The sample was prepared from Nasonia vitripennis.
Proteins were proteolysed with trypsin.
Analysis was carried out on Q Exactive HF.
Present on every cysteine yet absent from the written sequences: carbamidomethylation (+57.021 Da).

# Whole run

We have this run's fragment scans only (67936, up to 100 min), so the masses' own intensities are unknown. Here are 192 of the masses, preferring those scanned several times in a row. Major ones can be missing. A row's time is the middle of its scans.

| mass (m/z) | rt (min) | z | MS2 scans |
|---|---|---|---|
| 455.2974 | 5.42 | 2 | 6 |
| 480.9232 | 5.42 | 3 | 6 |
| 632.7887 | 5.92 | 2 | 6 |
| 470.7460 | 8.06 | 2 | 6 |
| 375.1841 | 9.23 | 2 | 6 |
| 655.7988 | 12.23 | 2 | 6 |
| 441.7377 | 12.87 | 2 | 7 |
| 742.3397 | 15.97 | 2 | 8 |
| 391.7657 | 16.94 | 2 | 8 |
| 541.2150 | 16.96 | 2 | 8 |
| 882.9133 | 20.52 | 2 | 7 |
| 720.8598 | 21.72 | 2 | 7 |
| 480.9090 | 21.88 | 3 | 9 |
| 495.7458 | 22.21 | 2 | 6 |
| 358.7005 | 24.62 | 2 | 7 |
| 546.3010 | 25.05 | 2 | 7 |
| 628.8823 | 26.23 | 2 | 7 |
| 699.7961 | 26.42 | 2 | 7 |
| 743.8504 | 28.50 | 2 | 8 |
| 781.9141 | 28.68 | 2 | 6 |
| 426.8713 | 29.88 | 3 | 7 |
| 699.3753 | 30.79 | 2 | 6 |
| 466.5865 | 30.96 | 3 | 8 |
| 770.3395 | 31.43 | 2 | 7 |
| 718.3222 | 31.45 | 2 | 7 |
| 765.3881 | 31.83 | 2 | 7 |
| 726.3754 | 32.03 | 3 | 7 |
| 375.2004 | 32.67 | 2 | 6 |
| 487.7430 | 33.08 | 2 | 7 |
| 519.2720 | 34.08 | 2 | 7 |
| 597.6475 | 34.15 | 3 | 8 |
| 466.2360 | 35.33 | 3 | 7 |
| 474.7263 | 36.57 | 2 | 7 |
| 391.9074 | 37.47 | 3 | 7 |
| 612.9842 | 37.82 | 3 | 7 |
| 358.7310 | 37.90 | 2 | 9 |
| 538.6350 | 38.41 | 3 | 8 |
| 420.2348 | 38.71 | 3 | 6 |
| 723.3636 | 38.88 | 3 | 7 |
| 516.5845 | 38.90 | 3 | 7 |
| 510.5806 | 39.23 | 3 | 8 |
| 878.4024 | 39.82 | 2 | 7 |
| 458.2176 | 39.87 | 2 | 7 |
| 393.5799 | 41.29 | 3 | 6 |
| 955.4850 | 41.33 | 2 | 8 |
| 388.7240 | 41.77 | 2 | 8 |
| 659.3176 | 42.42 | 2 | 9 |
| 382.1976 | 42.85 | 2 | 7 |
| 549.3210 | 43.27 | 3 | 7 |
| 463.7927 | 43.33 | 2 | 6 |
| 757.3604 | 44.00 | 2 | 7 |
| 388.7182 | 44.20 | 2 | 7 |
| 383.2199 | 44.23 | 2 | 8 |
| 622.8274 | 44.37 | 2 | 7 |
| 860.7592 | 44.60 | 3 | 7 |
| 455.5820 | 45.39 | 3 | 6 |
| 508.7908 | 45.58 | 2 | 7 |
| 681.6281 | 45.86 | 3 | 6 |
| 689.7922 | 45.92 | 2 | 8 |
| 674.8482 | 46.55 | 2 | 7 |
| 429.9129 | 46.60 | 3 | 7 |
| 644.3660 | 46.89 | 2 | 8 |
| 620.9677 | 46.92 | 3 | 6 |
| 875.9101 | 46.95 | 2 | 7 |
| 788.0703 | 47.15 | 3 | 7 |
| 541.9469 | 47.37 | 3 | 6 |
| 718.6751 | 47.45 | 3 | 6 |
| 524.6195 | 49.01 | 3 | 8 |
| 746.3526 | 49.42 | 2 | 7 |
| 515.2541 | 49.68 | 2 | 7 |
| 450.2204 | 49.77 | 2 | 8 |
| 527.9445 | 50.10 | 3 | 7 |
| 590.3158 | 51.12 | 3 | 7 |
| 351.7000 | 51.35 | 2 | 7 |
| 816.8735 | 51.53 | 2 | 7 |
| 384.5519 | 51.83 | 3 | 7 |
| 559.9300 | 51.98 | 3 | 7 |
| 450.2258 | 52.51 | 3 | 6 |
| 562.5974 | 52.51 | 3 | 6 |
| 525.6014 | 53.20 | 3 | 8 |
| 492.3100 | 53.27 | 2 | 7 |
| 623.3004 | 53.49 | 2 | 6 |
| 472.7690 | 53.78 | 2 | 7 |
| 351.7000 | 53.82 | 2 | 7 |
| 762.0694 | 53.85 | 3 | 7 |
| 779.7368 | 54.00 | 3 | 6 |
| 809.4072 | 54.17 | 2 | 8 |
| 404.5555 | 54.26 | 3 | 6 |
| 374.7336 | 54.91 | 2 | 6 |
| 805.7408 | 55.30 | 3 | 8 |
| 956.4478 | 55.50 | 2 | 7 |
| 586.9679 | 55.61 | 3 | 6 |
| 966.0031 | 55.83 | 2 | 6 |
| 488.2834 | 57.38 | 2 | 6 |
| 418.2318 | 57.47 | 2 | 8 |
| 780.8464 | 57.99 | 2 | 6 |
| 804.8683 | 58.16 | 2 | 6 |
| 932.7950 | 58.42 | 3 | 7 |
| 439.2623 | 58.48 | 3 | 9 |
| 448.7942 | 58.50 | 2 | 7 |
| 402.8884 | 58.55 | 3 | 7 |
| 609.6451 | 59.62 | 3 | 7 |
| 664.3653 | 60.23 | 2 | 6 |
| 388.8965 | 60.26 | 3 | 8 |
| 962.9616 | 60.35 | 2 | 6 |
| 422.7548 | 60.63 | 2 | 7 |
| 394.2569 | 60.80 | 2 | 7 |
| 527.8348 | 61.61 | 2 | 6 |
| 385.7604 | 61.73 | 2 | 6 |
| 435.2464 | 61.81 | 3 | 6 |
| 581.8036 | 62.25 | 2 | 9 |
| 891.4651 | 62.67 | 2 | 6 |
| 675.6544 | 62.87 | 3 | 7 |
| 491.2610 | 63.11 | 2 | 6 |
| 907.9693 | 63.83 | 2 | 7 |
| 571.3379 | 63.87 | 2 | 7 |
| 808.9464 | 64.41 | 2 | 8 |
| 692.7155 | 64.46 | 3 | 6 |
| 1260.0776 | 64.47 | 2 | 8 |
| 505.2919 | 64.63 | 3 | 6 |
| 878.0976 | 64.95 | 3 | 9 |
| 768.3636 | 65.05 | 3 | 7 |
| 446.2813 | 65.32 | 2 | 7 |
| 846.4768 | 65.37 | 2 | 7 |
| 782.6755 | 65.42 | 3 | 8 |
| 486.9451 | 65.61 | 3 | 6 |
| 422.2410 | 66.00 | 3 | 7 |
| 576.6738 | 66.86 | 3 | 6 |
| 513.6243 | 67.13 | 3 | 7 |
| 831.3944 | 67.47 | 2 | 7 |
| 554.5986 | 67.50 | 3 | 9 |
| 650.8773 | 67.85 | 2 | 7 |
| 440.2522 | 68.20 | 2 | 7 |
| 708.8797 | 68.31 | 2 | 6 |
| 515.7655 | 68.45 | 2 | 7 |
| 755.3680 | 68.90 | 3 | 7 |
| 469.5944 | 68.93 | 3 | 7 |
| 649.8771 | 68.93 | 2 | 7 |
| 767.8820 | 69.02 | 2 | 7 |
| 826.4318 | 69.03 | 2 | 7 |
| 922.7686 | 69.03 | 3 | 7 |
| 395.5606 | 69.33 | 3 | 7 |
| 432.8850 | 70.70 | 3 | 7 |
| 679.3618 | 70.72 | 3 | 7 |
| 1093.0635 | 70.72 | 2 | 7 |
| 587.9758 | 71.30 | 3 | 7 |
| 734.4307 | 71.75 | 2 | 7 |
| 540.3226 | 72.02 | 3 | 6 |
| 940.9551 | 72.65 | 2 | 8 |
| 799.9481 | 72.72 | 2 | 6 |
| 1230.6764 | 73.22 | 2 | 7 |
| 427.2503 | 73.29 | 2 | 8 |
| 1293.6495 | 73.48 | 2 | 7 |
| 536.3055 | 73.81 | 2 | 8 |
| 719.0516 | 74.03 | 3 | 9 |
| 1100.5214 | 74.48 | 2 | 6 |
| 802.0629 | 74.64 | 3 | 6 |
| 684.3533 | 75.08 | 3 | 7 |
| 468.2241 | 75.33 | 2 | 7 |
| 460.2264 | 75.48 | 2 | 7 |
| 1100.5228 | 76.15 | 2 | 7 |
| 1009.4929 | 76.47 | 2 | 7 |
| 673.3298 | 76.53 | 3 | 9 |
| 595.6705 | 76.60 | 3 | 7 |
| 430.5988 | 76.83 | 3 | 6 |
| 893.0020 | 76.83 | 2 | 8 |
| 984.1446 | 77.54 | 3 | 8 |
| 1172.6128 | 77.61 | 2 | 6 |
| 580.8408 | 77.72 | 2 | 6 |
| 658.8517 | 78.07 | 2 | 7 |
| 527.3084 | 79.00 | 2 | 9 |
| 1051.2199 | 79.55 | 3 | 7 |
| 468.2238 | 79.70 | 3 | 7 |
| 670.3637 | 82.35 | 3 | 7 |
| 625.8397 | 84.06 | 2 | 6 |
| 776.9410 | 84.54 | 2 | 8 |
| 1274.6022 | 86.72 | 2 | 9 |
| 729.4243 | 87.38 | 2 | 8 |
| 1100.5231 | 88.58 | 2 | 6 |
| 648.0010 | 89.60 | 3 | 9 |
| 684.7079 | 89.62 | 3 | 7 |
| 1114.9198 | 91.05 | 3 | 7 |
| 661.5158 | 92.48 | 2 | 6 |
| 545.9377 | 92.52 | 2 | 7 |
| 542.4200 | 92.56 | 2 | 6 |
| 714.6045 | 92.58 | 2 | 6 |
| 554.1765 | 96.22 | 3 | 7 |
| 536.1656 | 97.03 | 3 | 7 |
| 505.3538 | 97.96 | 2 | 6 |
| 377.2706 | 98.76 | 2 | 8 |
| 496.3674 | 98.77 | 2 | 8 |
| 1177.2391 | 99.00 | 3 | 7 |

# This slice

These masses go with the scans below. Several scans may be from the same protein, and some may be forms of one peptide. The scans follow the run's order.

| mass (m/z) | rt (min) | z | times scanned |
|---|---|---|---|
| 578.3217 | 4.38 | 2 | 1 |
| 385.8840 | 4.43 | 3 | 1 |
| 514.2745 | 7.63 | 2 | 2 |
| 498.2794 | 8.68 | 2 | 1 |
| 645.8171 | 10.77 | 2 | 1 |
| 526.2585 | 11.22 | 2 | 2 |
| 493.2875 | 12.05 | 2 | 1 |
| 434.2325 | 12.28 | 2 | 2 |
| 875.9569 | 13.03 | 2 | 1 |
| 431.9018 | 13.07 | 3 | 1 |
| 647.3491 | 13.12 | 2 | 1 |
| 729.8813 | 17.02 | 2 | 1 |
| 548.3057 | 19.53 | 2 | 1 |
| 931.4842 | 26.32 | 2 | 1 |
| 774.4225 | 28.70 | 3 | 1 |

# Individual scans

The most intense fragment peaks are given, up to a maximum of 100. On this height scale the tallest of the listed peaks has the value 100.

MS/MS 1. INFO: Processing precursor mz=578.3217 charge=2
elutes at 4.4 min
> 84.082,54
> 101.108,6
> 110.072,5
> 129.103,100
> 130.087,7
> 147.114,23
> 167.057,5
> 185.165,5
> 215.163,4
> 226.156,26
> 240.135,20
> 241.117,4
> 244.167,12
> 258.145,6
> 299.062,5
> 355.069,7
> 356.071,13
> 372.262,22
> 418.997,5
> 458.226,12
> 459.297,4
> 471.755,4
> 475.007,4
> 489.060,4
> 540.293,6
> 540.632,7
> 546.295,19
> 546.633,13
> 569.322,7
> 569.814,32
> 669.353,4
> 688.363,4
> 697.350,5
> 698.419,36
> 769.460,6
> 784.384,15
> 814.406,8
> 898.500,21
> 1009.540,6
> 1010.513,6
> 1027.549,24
Peak annotations:
147.114: y1
372.262: y3
459.297: y4
698.419: y7
769.460: y8
898.500: y9
1027.549: y10
258.145: b2
458.226: b4
697.350: b7
784.384: b8
1009.540: b10
129.103: y1-H2O
130.087: y1-NH3
1010.513: y10-NH3
240.135: b2-H2O
241.117: b2-NH3
101.108: a1
569.322: prec-H2O++
569.814: prec-NH3++
226.156: internal-PK
84.082: immonium K-NH3
Candidate sequences:
1) KEEAPAASPKK, 0.99

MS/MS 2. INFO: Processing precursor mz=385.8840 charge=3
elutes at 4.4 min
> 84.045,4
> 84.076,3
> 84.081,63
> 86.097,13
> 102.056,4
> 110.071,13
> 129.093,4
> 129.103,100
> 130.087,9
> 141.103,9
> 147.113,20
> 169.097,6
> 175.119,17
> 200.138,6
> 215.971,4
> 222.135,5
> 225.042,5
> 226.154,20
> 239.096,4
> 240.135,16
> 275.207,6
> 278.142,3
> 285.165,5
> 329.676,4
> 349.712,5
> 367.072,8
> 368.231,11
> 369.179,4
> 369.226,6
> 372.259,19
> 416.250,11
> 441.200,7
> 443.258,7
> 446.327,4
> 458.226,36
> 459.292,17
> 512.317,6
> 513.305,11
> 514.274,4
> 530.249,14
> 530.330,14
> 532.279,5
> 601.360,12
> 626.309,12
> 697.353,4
Same neutral mass as scan 1, at another charge and at about the same time. Recurring here: scan 1's b4, b7, y1, y3 and y4.
Peak annotations:
147.113: y1
275.207: y2
372.259: y3
459.292: y4
530.330: y5
601.360: y6
349.712: y7++
514.274: y10++
458.226: b4
278.142: b5++
626.309: b6
697.353: b7
129.103: y1-H2O
130.087: y1-NH3
512.317: y5-H2O
513.305: y5-NH3
240.135: b2-H2O
369.179: b3-H2O
441.200: b4-NH3
84.045: immonium E-H2O
84.081: immonium K-NH3
102.056: immonium E
Candidate sequences:
1) KEEAPAASPKK, 0.99

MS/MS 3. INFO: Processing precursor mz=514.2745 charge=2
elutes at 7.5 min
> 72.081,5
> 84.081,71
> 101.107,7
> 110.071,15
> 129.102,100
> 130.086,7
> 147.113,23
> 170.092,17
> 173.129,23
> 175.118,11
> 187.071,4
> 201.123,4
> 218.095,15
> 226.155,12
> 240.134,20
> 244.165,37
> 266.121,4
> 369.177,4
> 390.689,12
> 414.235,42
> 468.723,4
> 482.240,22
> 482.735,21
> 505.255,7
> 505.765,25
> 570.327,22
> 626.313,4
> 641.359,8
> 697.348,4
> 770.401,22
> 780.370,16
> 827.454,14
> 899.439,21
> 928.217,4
Against scan 1, this peptide measures about 128.09 Da lighter. The peaks in common include scan 1's b7 and y1. Shifted by that mass: scan 1's y3 to 244.165 (y2 here), y7 to 570.327 (y6 here), y8 to 641.359 (y7 here), y9 to 770.401 (y8 here), y10 to 899.439 (y9 here).
Peak annotations:
147.113: y1
244.165: y2
570.327: y6
641.359: y7
770.401: y8
899.439: y9
626.313: b6
697.348: b7
129.102: y1-H2O
130.086: y1-NH3
226.155: y2-H2O
240.134: b2-H2O
369.177: b3-H2O
101.107: a1
505.765: prec-NH3++
84.081: immonium K-NH3
Candidate sequences:
1) KEEAPAASPK, 0.99

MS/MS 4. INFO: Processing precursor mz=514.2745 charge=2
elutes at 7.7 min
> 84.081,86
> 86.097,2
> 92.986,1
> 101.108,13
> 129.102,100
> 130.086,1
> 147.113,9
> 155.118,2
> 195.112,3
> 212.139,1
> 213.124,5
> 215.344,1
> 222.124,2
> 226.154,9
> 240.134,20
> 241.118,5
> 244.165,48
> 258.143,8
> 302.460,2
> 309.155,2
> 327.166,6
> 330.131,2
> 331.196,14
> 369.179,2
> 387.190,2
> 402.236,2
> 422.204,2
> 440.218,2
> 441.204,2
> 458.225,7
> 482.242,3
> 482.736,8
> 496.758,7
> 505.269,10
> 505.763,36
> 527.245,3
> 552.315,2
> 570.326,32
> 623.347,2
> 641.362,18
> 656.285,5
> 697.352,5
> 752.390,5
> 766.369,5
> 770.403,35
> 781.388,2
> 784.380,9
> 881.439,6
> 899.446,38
Same precursor as scan 3 and at about the same time. The peaks in common include scan 3's b7, y1, y2, y6, y7, y8 and y9.
Peak annotations:
147.113: y1
244.165: y2
331.196: y3
402.236: y4
570.326: y6
641.362: y7
770.403: y8
899.446: y9
258.143: b2
387.190: b3
458.225: b4
697.352: b7
784.380: b8
881.439: b9
129.102: y1-H2O
130.086: y1-NH3
226.154: y2-H2O
552.315: y6-H2O
623.347: y7-H2O
752.390: y8-H2O
240.134: b2-H2O
241.118: b2-NH3
369.179: b3-H2O
440.218: b4-H2O
441.204: b4-NH3
766.369: b8-H2O
101.108: a1
505.269: prec-H2O++
505.763: prec-NH3++
327.166: internal-PAAS
330.131: internal-EEA
84.081: immonium K-NH3
Candidate sequences:
1) KEEAPAASPK, 0.99

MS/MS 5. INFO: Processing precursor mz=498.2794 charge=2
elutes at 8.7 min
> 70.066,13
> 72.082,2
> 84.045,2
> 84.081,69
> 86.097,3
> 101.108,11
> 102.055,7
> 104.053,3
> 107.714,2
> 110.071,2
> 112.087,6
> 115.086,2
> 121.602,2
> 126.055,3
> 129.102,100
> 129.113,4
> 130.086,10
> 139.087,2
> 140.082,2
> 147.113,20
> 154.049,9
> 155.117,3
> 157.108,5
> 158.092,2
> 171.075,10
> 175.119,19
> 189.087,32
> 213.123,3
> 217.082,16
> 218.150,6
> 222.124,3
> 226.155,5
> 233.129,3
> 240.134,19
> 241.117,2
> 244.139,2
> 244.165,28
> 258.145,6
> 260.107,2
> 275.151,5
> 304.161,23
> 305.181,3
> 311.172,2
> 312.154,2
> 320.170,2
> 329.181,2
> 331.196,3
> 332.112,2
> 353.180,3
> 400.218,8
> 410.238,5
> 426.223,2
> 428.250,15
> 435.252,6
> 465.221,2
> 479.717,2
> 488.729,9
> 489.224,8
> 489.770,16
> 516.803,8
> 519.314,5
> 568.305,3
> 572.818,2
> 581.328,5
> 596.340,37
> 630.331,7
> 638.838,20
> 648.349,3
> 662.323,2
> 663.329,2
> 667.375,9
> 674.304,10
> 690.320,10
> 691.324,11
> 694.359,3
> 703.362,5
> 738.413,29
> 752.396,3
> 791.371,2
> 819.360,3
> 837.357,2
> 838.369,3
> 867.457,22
Peak annotations:
147.113: y1
244.165: y2
331.196: y3
428.250: y4
596.340: y6
667.375: y7
738.413: y8
867.457: y9
258.145: b2
329.181: b3
400.218: b4
568.305: b6
752.396: b8
129.102: y1-H2O
130.086: y1-NH3
226.155: y2-H2O
410.238: y4-H2O
240.134: b2-H2O
241.117: b2-NH3
311.172: b3-H2O
312.154: b3-NH3
101.108: a1
489.770: prec-NH3++
353.180: internal-PAPS
70.066: immonium P
84.045: immonium E-H2O
84.081: immonium K-NH3
102.055: immonium E
Candidate sequences:
1) KEAAPAPSPK, 0.99

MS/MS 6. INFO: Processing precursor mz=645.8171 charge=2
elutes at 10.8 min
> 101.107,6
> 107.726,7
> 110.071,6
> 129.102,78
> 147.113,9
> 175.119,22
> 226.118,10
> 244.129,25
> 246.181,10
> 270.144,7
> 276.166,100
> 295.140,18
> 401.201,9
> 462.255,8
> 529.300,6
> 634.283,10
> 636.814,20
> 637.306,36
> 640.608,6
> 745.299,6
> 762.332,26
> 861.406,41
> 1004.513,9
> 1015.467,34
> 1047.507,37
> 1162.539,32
Peak annotations:
175.119: y1
276.166: y2
634.283: y5
762.332: y6
861.406: y7
1047.507: y9
1162.539: y10
244.129: b2
529.300: b5
1015.467: b9
226.118: b2-H2O
101.107: a1
636.814: prec-H2O++
637.306: prec-NH3++
401.201: internal-DSVV
Candidate sequences:
1) KDSVVQNEDTR, 0.99

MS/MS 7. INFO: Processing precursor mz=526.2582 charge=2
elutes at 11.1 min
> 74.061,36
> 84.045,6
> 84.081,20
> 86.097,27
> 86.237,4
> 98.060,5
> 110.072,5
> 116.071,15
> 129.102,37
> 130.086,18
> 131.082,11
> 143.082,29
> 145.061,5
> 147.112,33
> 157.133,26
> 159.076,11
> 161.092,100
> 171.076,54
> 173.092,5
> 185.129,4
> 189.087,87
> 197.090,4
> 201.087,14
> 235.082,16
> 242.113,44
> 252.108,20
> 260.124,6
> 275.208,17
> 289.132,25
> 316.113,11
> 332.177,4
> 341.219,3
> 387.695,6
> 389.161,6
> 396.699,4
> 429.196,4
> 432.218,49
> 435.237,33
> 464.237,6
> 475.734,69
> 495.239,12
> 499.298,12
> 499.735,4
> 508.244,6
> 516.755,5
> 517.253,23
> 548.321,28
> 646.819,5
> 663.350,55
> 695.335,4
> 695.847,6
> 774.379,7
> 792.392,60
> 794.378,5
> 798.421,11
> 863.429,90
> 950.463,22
Peak annotations:
147.112: y1
275.208: y2
435.237: y3
548.321: y4
663.350: y5
332.177: y5++
792.392: y6
396.699: y6++
863.429: y7
432.218: y7++
950.463: y8
475.734: y8++
189.087: b2
260.124: b3
129.102: y1-H2O
130.086: y1-NH3
774.379: y6-H2O
387.695: y6-H2O++
171.076: b2-H2O
242.113: b3-H2O
74.061: a1
161.092: a2
517.253: prec-H2O++
131.082: internal-SA-CO
159.076: internal-SA
173.092: internal-AE-CO
201.087: internal-AE
289.132: internal-CK
316.113: internal-AED
429.196: internal-AEDI
84.045: immonium E-H2O
84.081: immonium K-NH3
86.097: immonium L/I
Candidate sequences:
1) TSAEDICKK, 0.99

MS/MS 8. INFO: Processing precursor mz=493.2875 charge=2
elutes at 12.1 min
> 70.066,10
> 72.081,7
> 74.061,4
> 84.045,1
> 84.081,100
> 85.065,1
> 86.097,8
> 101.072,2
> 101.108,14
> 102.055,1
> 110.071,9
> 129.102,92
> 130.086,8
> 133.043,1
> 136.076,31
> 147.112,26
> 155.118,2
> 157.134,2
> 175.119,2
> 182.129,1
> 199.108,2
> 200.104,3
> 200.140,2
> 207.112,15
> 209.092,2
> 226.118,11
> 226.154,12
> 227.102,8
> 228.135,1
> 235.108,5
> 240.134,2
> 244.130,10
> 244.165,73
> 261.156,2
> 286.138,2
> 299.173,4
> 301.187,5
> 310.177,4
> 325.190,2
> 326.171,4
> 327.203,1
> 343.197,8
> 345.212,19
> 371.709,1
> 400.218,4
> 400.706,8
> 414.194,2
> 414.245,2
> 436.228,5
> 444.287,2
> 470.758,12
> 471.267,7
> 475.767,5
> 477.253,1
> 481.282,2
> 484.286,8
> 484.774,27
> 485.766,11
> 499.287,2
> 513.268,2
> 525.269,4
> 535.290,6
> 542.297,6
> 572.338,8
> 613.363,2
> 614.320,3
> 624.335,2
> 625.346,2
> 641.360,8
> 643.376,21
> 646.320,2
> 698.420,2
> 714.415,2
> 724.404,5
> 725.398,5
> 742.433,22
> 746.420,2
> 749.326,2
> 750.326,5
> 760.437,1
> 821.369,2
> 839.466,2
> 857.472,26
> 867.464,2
Peak annotations:
147.112: y1
244.165: y2
345.212: y3
572.338: y5
643.376: y6
857.472: y8
244.130: b2
343.197: b3
542.297: b5
641.360: b6
371.709: b7++
839.466: b8
129.102: y1-H2O
130.086: y1-NH3
226.154: y2-H2O
327.203: y3-H2O
226.118: b2-H2O
227.102: b2-NH3
325.190: b3-H2O
326.171: b3-NH3
199.108: b4-NH3++
525.269: b5-NH3
624.335: b6-NH3
724.404: b7-H2O
101.108: a1
613.363: a6
484.286: prec-H2O++
484.774: prec-NH3++
200.104: internal-AQ
200.140: internal-QV-CO
228.135: internal-QV
286.138: internal-DVA
299.173: internal-VAQ
400.218: internal-AQVT
70.066: immonium P
72.081: immonium V
74.061: immonium T
84.045: immonium Q-NH3
84.081: immonium K-NH3
101.072: immonium Q
Candidate sequences:
1) KDVAQVTPK, 0.99

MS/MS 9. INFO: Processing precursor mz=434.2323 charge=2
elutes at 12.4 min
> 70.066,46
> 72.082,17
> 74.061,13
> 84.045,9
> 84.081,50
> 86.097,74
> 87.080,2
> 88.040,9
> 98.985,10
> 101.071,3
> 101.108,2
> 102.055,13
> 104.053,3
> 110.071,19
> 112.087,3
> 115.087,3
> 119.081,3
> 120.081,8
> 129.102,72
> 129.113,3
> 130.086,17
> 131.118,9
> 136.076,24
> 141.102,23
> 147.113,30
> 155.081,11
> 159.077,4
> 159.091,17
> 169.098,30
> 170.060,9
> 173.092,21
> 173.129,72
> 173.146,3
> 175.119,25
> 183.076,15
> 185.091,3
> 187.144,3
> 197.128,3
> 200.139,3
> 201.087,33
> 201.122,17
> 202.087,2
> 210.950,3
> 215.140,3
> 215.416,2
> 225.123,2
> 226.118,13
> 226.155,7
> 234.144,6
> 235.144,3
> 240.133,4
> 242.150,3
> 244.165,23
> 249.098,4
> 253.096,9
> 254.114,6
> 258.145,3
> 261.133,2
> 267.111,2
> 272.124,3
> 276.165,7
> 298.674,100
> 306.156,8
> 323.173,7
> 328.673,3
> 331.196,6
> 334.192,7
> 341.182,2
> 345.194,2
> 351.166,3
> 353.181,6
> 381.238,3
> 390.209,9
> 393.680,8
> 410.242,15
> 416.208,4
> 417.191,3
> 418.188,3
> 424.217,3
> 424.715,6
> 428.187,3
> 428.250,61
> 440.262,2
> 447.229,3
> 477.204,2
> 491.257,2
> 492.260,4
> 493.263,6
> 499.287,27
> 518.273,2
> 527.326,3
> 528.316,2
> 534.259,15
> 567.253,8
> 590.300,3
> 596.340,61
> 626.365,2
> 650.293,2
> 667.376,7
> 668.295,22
Compared with scan 5, this peptide measures about 128.09 Da lighter. Recurring here: scan 5's y1, y2, y3, y4, y6 and y7. Moved by the same mass: scan 5's b3 to 201.087 (b2 here), b4 to 272.124 (b3 here).
Peak annotations:
147.113: y1
244.165: y2
331.196: y3
428.250: y4
499.287: y5
596.340: y6
298.674: y6++
667.376: y7
334.192: y7++
201.087: b2
272.124: b3
129.102: y1-H2O
130.086: y1-NH3
226.155: y2-H2O
410.242: y4-H2O
183.076: b2-H2O
254.114: b3-H2O
351.166: b4-H2O
102.055: a1
173.092: a2
240.133: internal-AAP
353.181: internal-PAPS
70.066: immonium P
84.045: immonium E-H2O
84.081: immonium K-NH3
101.108: immonium K
Candidate sequences:
1) EAAPAPSPK, 0.99

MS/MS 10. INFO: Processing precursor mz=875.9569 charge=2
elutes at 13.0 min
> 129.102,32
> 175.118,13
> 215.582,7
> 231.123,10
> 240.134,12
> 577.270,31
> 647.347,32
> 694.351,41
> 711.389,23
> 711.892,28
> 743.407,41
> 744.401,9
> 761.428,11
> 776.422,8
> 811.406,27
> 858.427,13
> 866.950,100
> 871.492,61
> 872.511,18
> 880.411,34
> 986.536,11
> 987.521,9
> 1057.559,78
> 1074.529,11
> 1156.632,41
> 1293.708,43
Peak annotations:
175.118: y1
743.407: y6
871.492: y7
986.536: y8
1057.559: y9
1156.632: y10
1293.708: y11
647.347: y11++
711.389: y12++
694.351: b6
880.411: b8
577.270: b5-H2O
866.950: prec-H2O++
711.892: y12++ isotope
Candidate sequences:
1) EAEKHVADKPQEITR, 0.99

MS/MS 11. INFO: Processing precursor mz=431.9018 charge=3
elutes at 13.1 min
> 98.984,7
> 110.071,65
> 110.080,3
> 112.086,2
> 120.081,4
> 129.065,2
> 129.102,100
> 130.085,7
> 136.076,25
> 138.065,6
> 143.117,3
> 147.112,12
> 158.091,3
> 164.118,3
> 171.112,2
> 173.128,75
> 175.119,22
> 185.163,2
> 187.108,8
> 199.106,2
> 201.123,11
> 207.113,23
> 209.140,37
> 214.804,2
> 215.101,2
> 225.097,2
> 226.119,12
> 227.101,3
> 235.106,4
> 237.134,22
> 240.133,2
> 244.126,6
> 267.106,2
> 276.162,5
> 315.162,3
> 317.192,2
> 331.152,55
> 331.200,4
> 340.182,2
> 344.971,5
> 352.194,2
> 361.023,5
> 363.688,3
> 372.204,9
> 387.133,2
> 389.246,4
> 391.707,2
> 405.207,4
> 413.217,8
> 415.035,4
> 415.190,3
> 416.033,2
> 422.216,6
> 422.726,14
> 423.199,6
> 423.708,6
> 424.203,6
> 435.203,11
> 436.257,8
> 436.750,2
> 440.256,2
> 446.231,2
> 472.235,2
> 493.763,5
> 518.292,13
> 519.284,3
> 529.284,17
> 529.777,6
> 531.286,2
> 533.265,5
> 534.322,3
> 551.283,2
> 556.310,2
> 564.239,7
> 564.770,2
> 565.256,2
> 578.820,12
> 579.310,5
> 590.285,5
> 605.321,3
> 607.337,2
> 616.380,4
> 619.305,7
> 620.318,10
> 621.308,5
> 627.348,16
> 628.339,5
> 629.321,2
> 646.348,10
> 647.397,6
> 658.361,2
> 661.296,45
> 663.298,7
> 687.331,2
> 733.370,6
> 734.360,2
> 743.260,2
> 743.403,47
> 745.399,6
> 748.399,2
Compared with scan 10, this peptide measures about 457.22 Da lighter. The peaks in common include that scan's y1 and y6. Moved by the same mass: that scan's b6 to 237.134 (b2 here), b8 to 423.199 (b4 here).
Peak annotations:
175.119: y1
276.162: y2
389.246: y3
518.292: y4
646.348: y5
743.403: y6
372.204: y6++
436.257: y7++
493.763: y8++
529.284: y9++
578.820: y10++
237.134: b2
423.199: b4
551.283: b5
158.091: y1-NH3
628.339: y5-H2O
629.321: y5-NH3
315.162: y5-NH3++
363.688: y6-NH3++
209.140: a2
472.235: internal-QEIT
110.071: immonium H
112.086: immonium R-NH3
Candidate sequences:
1) HVADKPQEITR, 0.99

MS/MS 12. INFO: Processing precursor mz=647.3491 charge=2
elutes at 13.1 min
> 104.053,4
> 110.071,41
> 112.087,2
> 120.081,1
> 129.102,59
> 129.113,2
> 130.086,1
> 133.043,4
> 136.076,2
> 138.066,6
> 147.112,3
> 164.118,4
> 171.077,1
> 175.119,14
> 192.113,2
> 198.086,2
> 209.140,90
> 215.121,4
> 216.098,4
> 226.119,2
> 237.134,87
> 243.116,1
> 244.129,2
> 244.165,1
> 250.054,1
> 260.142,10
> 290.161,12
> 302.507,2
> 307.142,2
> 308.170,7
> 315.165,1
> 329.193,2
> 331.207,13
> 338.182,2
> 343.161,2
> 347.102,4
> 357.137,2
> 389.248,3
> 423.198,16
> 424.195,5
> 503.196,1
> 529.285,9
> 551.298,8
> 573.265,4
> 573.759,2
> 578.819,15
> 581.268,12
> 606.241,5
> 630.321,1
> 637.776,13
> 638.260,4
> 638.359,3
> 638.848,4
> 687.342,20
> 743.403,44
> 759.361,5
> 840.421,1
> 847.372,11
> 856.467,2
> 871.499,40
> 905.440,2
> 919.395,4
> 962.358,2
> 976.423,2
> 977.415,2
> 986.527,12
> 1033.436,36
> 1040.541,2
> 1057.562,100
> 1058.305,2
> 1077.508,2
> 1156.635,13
Same neutral mass as scan 11, in a different charge state and at about the same time. The peaks in common include scan 11's b2, b4, y1, y3, y6, y9++ and y10++.
Peak annotations:
175.119: y1
389.248: y3
743.403: y6
871.499: y7
986.527: y8
1057.562: y9
529.285: y9++
1156.635: y10
578.819: y10++
237.134: b2
308.170: b3
423.198: b4
551.298: b5
905.440: b8
315.165: y5-NH3++
1040.541: y9-NH3
290.161: b3-H2O
209.140: a2
226.119: internal-PQ
244.129: internal-DK
110.071: immonium H
112.087: immonium R-NH3
129.113: immonium R
Candidate sequences:
1) HVADKPQEITR, 0.99

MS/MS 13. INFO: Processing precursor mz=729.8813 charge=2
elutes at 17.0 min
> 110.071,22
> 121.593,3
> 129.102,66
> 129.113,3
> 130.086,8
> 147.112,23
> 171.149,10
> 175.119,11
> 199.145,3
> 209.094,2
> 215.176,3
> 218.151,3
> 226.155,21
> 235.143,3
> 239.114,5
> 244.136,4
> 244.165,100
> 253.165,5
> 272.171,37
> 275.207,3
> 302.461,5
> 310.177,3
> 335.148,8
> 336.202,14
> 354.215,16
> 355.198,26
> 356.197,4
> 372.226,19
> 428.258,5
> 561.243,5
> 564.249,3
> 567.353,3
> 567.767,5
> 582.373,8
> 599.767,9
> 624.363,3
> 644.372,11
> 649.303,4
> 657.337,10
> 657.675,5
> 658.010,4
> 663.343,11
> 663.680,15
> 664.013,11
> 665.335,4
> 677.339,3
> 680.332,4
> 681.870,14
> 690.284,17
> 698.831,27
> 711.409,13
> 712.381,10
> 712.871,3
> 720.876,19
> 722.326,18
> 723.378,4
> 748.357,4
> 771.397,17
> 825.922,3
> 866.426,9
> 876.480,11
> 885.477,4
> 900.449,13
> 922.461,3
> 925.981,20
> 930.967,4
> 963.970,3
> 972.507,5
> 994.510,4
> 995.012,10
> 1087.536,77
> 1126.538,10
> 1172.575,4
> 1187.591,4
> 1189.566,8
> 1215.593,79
Peak annotations:
147.112: y1
244.165: y2
372.226: y3
1189.566: y11
582.373: b5
711.409: b6
885.477: b8
972.507: b9
1087.536: b10
1215.593: b11
129.102: y1-H2O
130.086: y1-NH3
226.155: y2-H2O
354.215: y3-H2O
355.198: y3-NH3
253.165: b2-NH3
1187.591: a11
720.876: prec-H2O++
129.113: immonium R
Candidate sequences:
1) LRQALESSSDQPK, 0.99

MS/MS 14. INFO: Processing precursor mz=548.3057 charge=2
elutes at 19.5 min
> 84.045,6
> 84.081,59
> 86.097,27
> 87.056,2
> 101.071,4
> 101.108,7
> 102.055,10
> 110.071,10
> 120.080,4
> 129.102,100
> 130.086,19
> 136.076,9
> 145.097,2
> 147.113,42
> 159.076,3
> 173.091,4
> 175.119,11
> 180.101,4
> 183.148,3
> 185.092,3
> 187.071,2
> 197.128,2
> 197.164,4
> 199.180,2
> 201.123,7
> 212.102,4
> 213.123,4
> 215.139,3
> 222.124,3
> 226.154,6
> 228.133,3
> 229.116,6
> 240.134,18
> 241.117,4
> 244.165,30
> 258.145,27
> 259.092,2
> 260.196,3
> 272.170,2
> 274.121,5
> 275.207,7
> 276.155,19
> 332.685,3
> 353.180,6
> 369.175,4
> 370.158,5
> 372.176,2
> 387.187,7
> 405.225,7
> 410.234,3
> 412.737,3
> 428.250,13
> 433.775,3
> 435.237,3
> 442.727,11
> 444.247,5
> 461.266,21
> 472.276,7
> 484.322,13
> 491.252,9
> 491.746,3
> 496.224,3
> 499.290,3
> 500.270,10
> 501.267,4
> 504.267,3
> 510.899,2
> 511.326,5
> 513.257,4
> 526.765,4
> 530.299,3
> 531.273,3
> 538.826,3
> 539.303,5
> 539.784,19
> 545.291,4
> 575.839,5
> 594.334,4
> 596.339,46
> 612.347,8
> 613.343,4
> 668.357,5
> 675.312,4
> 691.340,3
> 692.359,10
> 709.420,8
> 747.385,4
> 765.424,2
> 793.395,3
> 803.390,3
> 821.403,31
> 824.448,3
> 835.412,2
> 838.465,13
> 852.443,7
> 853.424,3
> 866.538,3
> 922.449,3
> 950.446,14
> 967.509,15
Peak annotations:
147.113: y1
244.165: y2
428.250: y4
499.290: y5
596.339: y6
709.420: y7
838.465: y8
967.509: y9
258.145: b2
387.187: b3
500.270: b4
668.357: b6
852.443: b8
129.102: y1-H2O
130.086: y1-NH3
226.154: y2-H2O
240.134: b2-H2O
241.117: b2-NH3
369.175: b3-H2O
370.158: b3-NH3
835.412: b8-NH3
101.108: a1
472.276: a4
824.448: a8
539.303: prec-H2O++
353.180: internal-PAPS
372.176: internal-EEI
84.045: immonium E-H2O
84.081: immonium K-NH3
86.097: immonium L/I
102.055: immonium E
Candidate sequences:
1) KEEIPAPSPK, 0.99

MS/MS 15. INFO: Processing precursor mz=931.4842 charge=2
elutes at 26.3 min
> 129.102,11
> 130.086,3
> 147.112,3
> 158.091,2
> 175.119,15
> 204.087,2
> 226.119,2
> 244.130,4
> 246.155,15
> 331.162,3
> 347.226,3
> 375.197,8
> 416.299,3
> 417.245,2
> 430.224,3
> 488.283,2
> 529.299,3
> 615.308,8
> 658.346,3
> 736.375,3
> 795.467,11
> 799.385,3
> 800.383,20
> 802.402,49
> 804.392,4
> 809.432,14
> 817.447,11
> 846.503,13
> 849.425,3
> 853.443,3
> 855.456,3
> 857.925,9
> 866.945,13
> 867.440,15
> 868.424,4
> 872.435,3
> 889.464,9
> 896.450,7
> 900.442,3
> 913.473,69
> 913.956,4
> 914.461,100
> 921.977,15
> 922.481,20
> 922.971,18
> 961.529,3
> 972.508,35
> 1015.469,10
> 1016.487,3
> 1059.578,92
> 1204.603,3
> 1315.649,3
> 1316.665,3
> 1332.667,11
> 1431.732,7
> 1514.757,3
Peak annotations:
147.112: y1
347.226: y3
846.503: y7
961.529: y8
1204.603: y10
1332.667: y11
1431.732: y12
809.432: y14++
866.945: y15++
244.130: b2
331.162: b3
430.224: b4
529.299: b5
900.442: b8
1015.469: b9
1514.757: b13
857.925: b15++
129.102: y1-H2O
130.086: y1-NH3
1315.649: y11-NH3
226.119: b2-H2O
799.385: b14-H2O++
849.425: b15-NH3++
921.977: prec-H2O++
922.481: prec-NH3++
867.440: y15++ isotope
Candidate sequences:
1) KDSVVQNEDTRLETVK as its M+1 isotope, 0.99

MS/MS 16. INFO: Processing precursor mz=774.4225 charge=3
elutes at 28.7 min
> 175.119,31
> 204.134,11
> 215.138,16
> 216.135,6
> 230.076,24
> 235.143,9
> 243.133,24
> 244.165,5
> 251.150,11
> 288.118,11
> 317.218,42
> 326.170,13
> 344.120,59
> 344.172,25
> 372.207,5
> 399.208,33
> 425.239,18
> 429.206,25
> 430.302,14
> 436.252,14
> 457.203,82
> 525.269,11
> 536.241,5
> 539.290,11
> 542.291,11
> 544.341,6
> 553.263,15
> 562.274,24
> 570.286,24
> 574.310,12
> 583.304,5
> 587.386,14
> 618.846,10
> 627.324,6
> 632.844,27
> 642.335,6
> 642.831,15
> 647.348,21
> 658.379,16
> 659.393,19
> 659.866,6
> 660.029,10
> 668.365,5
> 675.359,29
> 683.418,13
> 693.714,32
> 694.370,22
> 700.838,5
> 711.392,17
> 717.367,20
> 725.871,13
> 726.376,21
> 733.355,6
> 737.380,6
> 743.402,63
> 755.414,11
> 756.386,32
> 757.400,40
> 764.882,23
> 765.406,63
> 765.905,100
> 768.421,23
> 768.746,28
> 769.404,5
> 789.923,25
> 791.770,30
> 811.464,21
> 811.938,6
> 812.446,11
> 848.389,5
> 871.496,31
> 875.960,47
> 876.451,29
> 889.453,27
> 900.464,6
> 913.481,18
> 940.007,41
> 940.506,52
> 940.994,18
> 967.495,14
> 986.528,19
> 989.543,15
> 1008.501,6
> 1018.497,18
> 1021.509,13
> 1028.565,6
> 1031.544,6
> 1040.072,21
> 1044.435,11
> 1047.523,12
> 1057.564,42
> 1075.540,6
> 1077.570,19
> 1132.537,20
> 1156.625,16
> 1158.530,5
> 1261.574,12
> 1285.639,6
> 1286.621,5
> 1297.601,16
Relative to scan 10, this peptide measures about 570.35 Da heavier. The peaks in common include scan 10's y1, y6, y7, y8, y9, y10, y11++ and y12++.
Peak annotations:
175.119: y1
743.402: y6
372.207: y6++
871.496: y7
436.252: y7++
986.528: y8
1057.564: y9
1156.625: y10
647.348: y11++
711.392: y12++
875.960: y15++
940.007: y16++
989.543: y17++
660.029: y17+++
1040.072: y18++
693.714: y18+++
243.133: b2
900.464: b8
1028.565: b9
583.304: b10++
632.844: b11++
668.365: b12++
725.871: b13++
789.923: b14++
726.376: y6-NH3
1031.544: y18-NH3++
326.170: b3-H2O
425.239: b4-H2O
574.310: b10-H2O++
659.866: b12-NH3++
717.367: b13-NH3++
215.138: a2
768.421: prec-H2O+++
768.746: prec-NH3+++
940.506: y16++ isotope
Candidate sequences:
1) LETVKEAEKHVADKPQEITR, 0.99

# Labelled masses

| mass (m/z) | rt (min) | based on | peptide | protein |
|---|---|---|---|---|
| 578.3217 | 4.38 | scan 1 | KEEAPAASPKK | Uncharacterized protein (A0A7M7LJU2) |
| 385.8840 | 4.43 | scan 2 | KEEAPAASPKK | Uncharacterized protein (A0A7M7LJU2) |
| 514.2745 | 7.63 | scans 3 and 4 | KEEAPAASPK | Uncharacterized protein (A0A7M7LJU2) |
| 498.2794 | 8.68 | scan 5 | KEAAPAPSPK | Uncharacterized protein (A0A7M7LJU2) |
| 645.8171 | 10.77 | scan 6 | KDSVVQNEDTR | Uncharacterized protein (A0A7M7LJU2) |
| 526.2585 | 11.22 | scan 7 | TSAEDICKK | Uncharacterized protein (A0A7M7LJU2) |
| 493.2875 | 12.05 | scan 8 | KDVAQVTPK | Uncharacterized protein (A0A7M7LJU2) |
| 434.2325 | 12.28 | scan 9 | EAAPAPSPK | Uncharacterized protein (A0A7M7LJU2) |
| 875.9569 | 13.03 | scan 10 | EAEKHVADKPQEITR | Uncharacterized protein (A0A7M7LJU2) |
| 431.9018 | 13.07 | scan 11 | HVADKPQEITR | Uncharacterized protein (A0A7M7LJU2) |
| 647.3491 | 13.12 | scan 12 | HVADKPQEITR | Uncharacterized protein (A0A7M7LJU2) |
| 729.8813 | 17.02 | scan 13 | LRQALESSSDQPK | Uncharacterized protein (A0A7M7LJU2) |
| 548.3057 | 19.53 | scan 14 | KEEIPAPSPK | Uncharacterized protein (A0A7M7LJU2) |
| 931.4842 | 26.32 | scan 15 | KDSVVQNEDTRLETVK as its M+1 isotope | Uncharacterized protein (A0A7M7LJU2) |
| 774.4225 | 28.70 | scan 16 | LETVKEAEKHVADKPQEITR | Uncharacterized protein (A0A7M7LJU2) |

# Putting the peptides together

- Scans 1, 2, 3, 4, 5, 6, 7, 8, 9, 10, 11, 12, 13, 14, 15 and 16: 13 peptides of Uncharacterized protein (A0A7M7LJU2). These scans cover residues 33-45, 158-197 and 228-267 of its 1183 residues.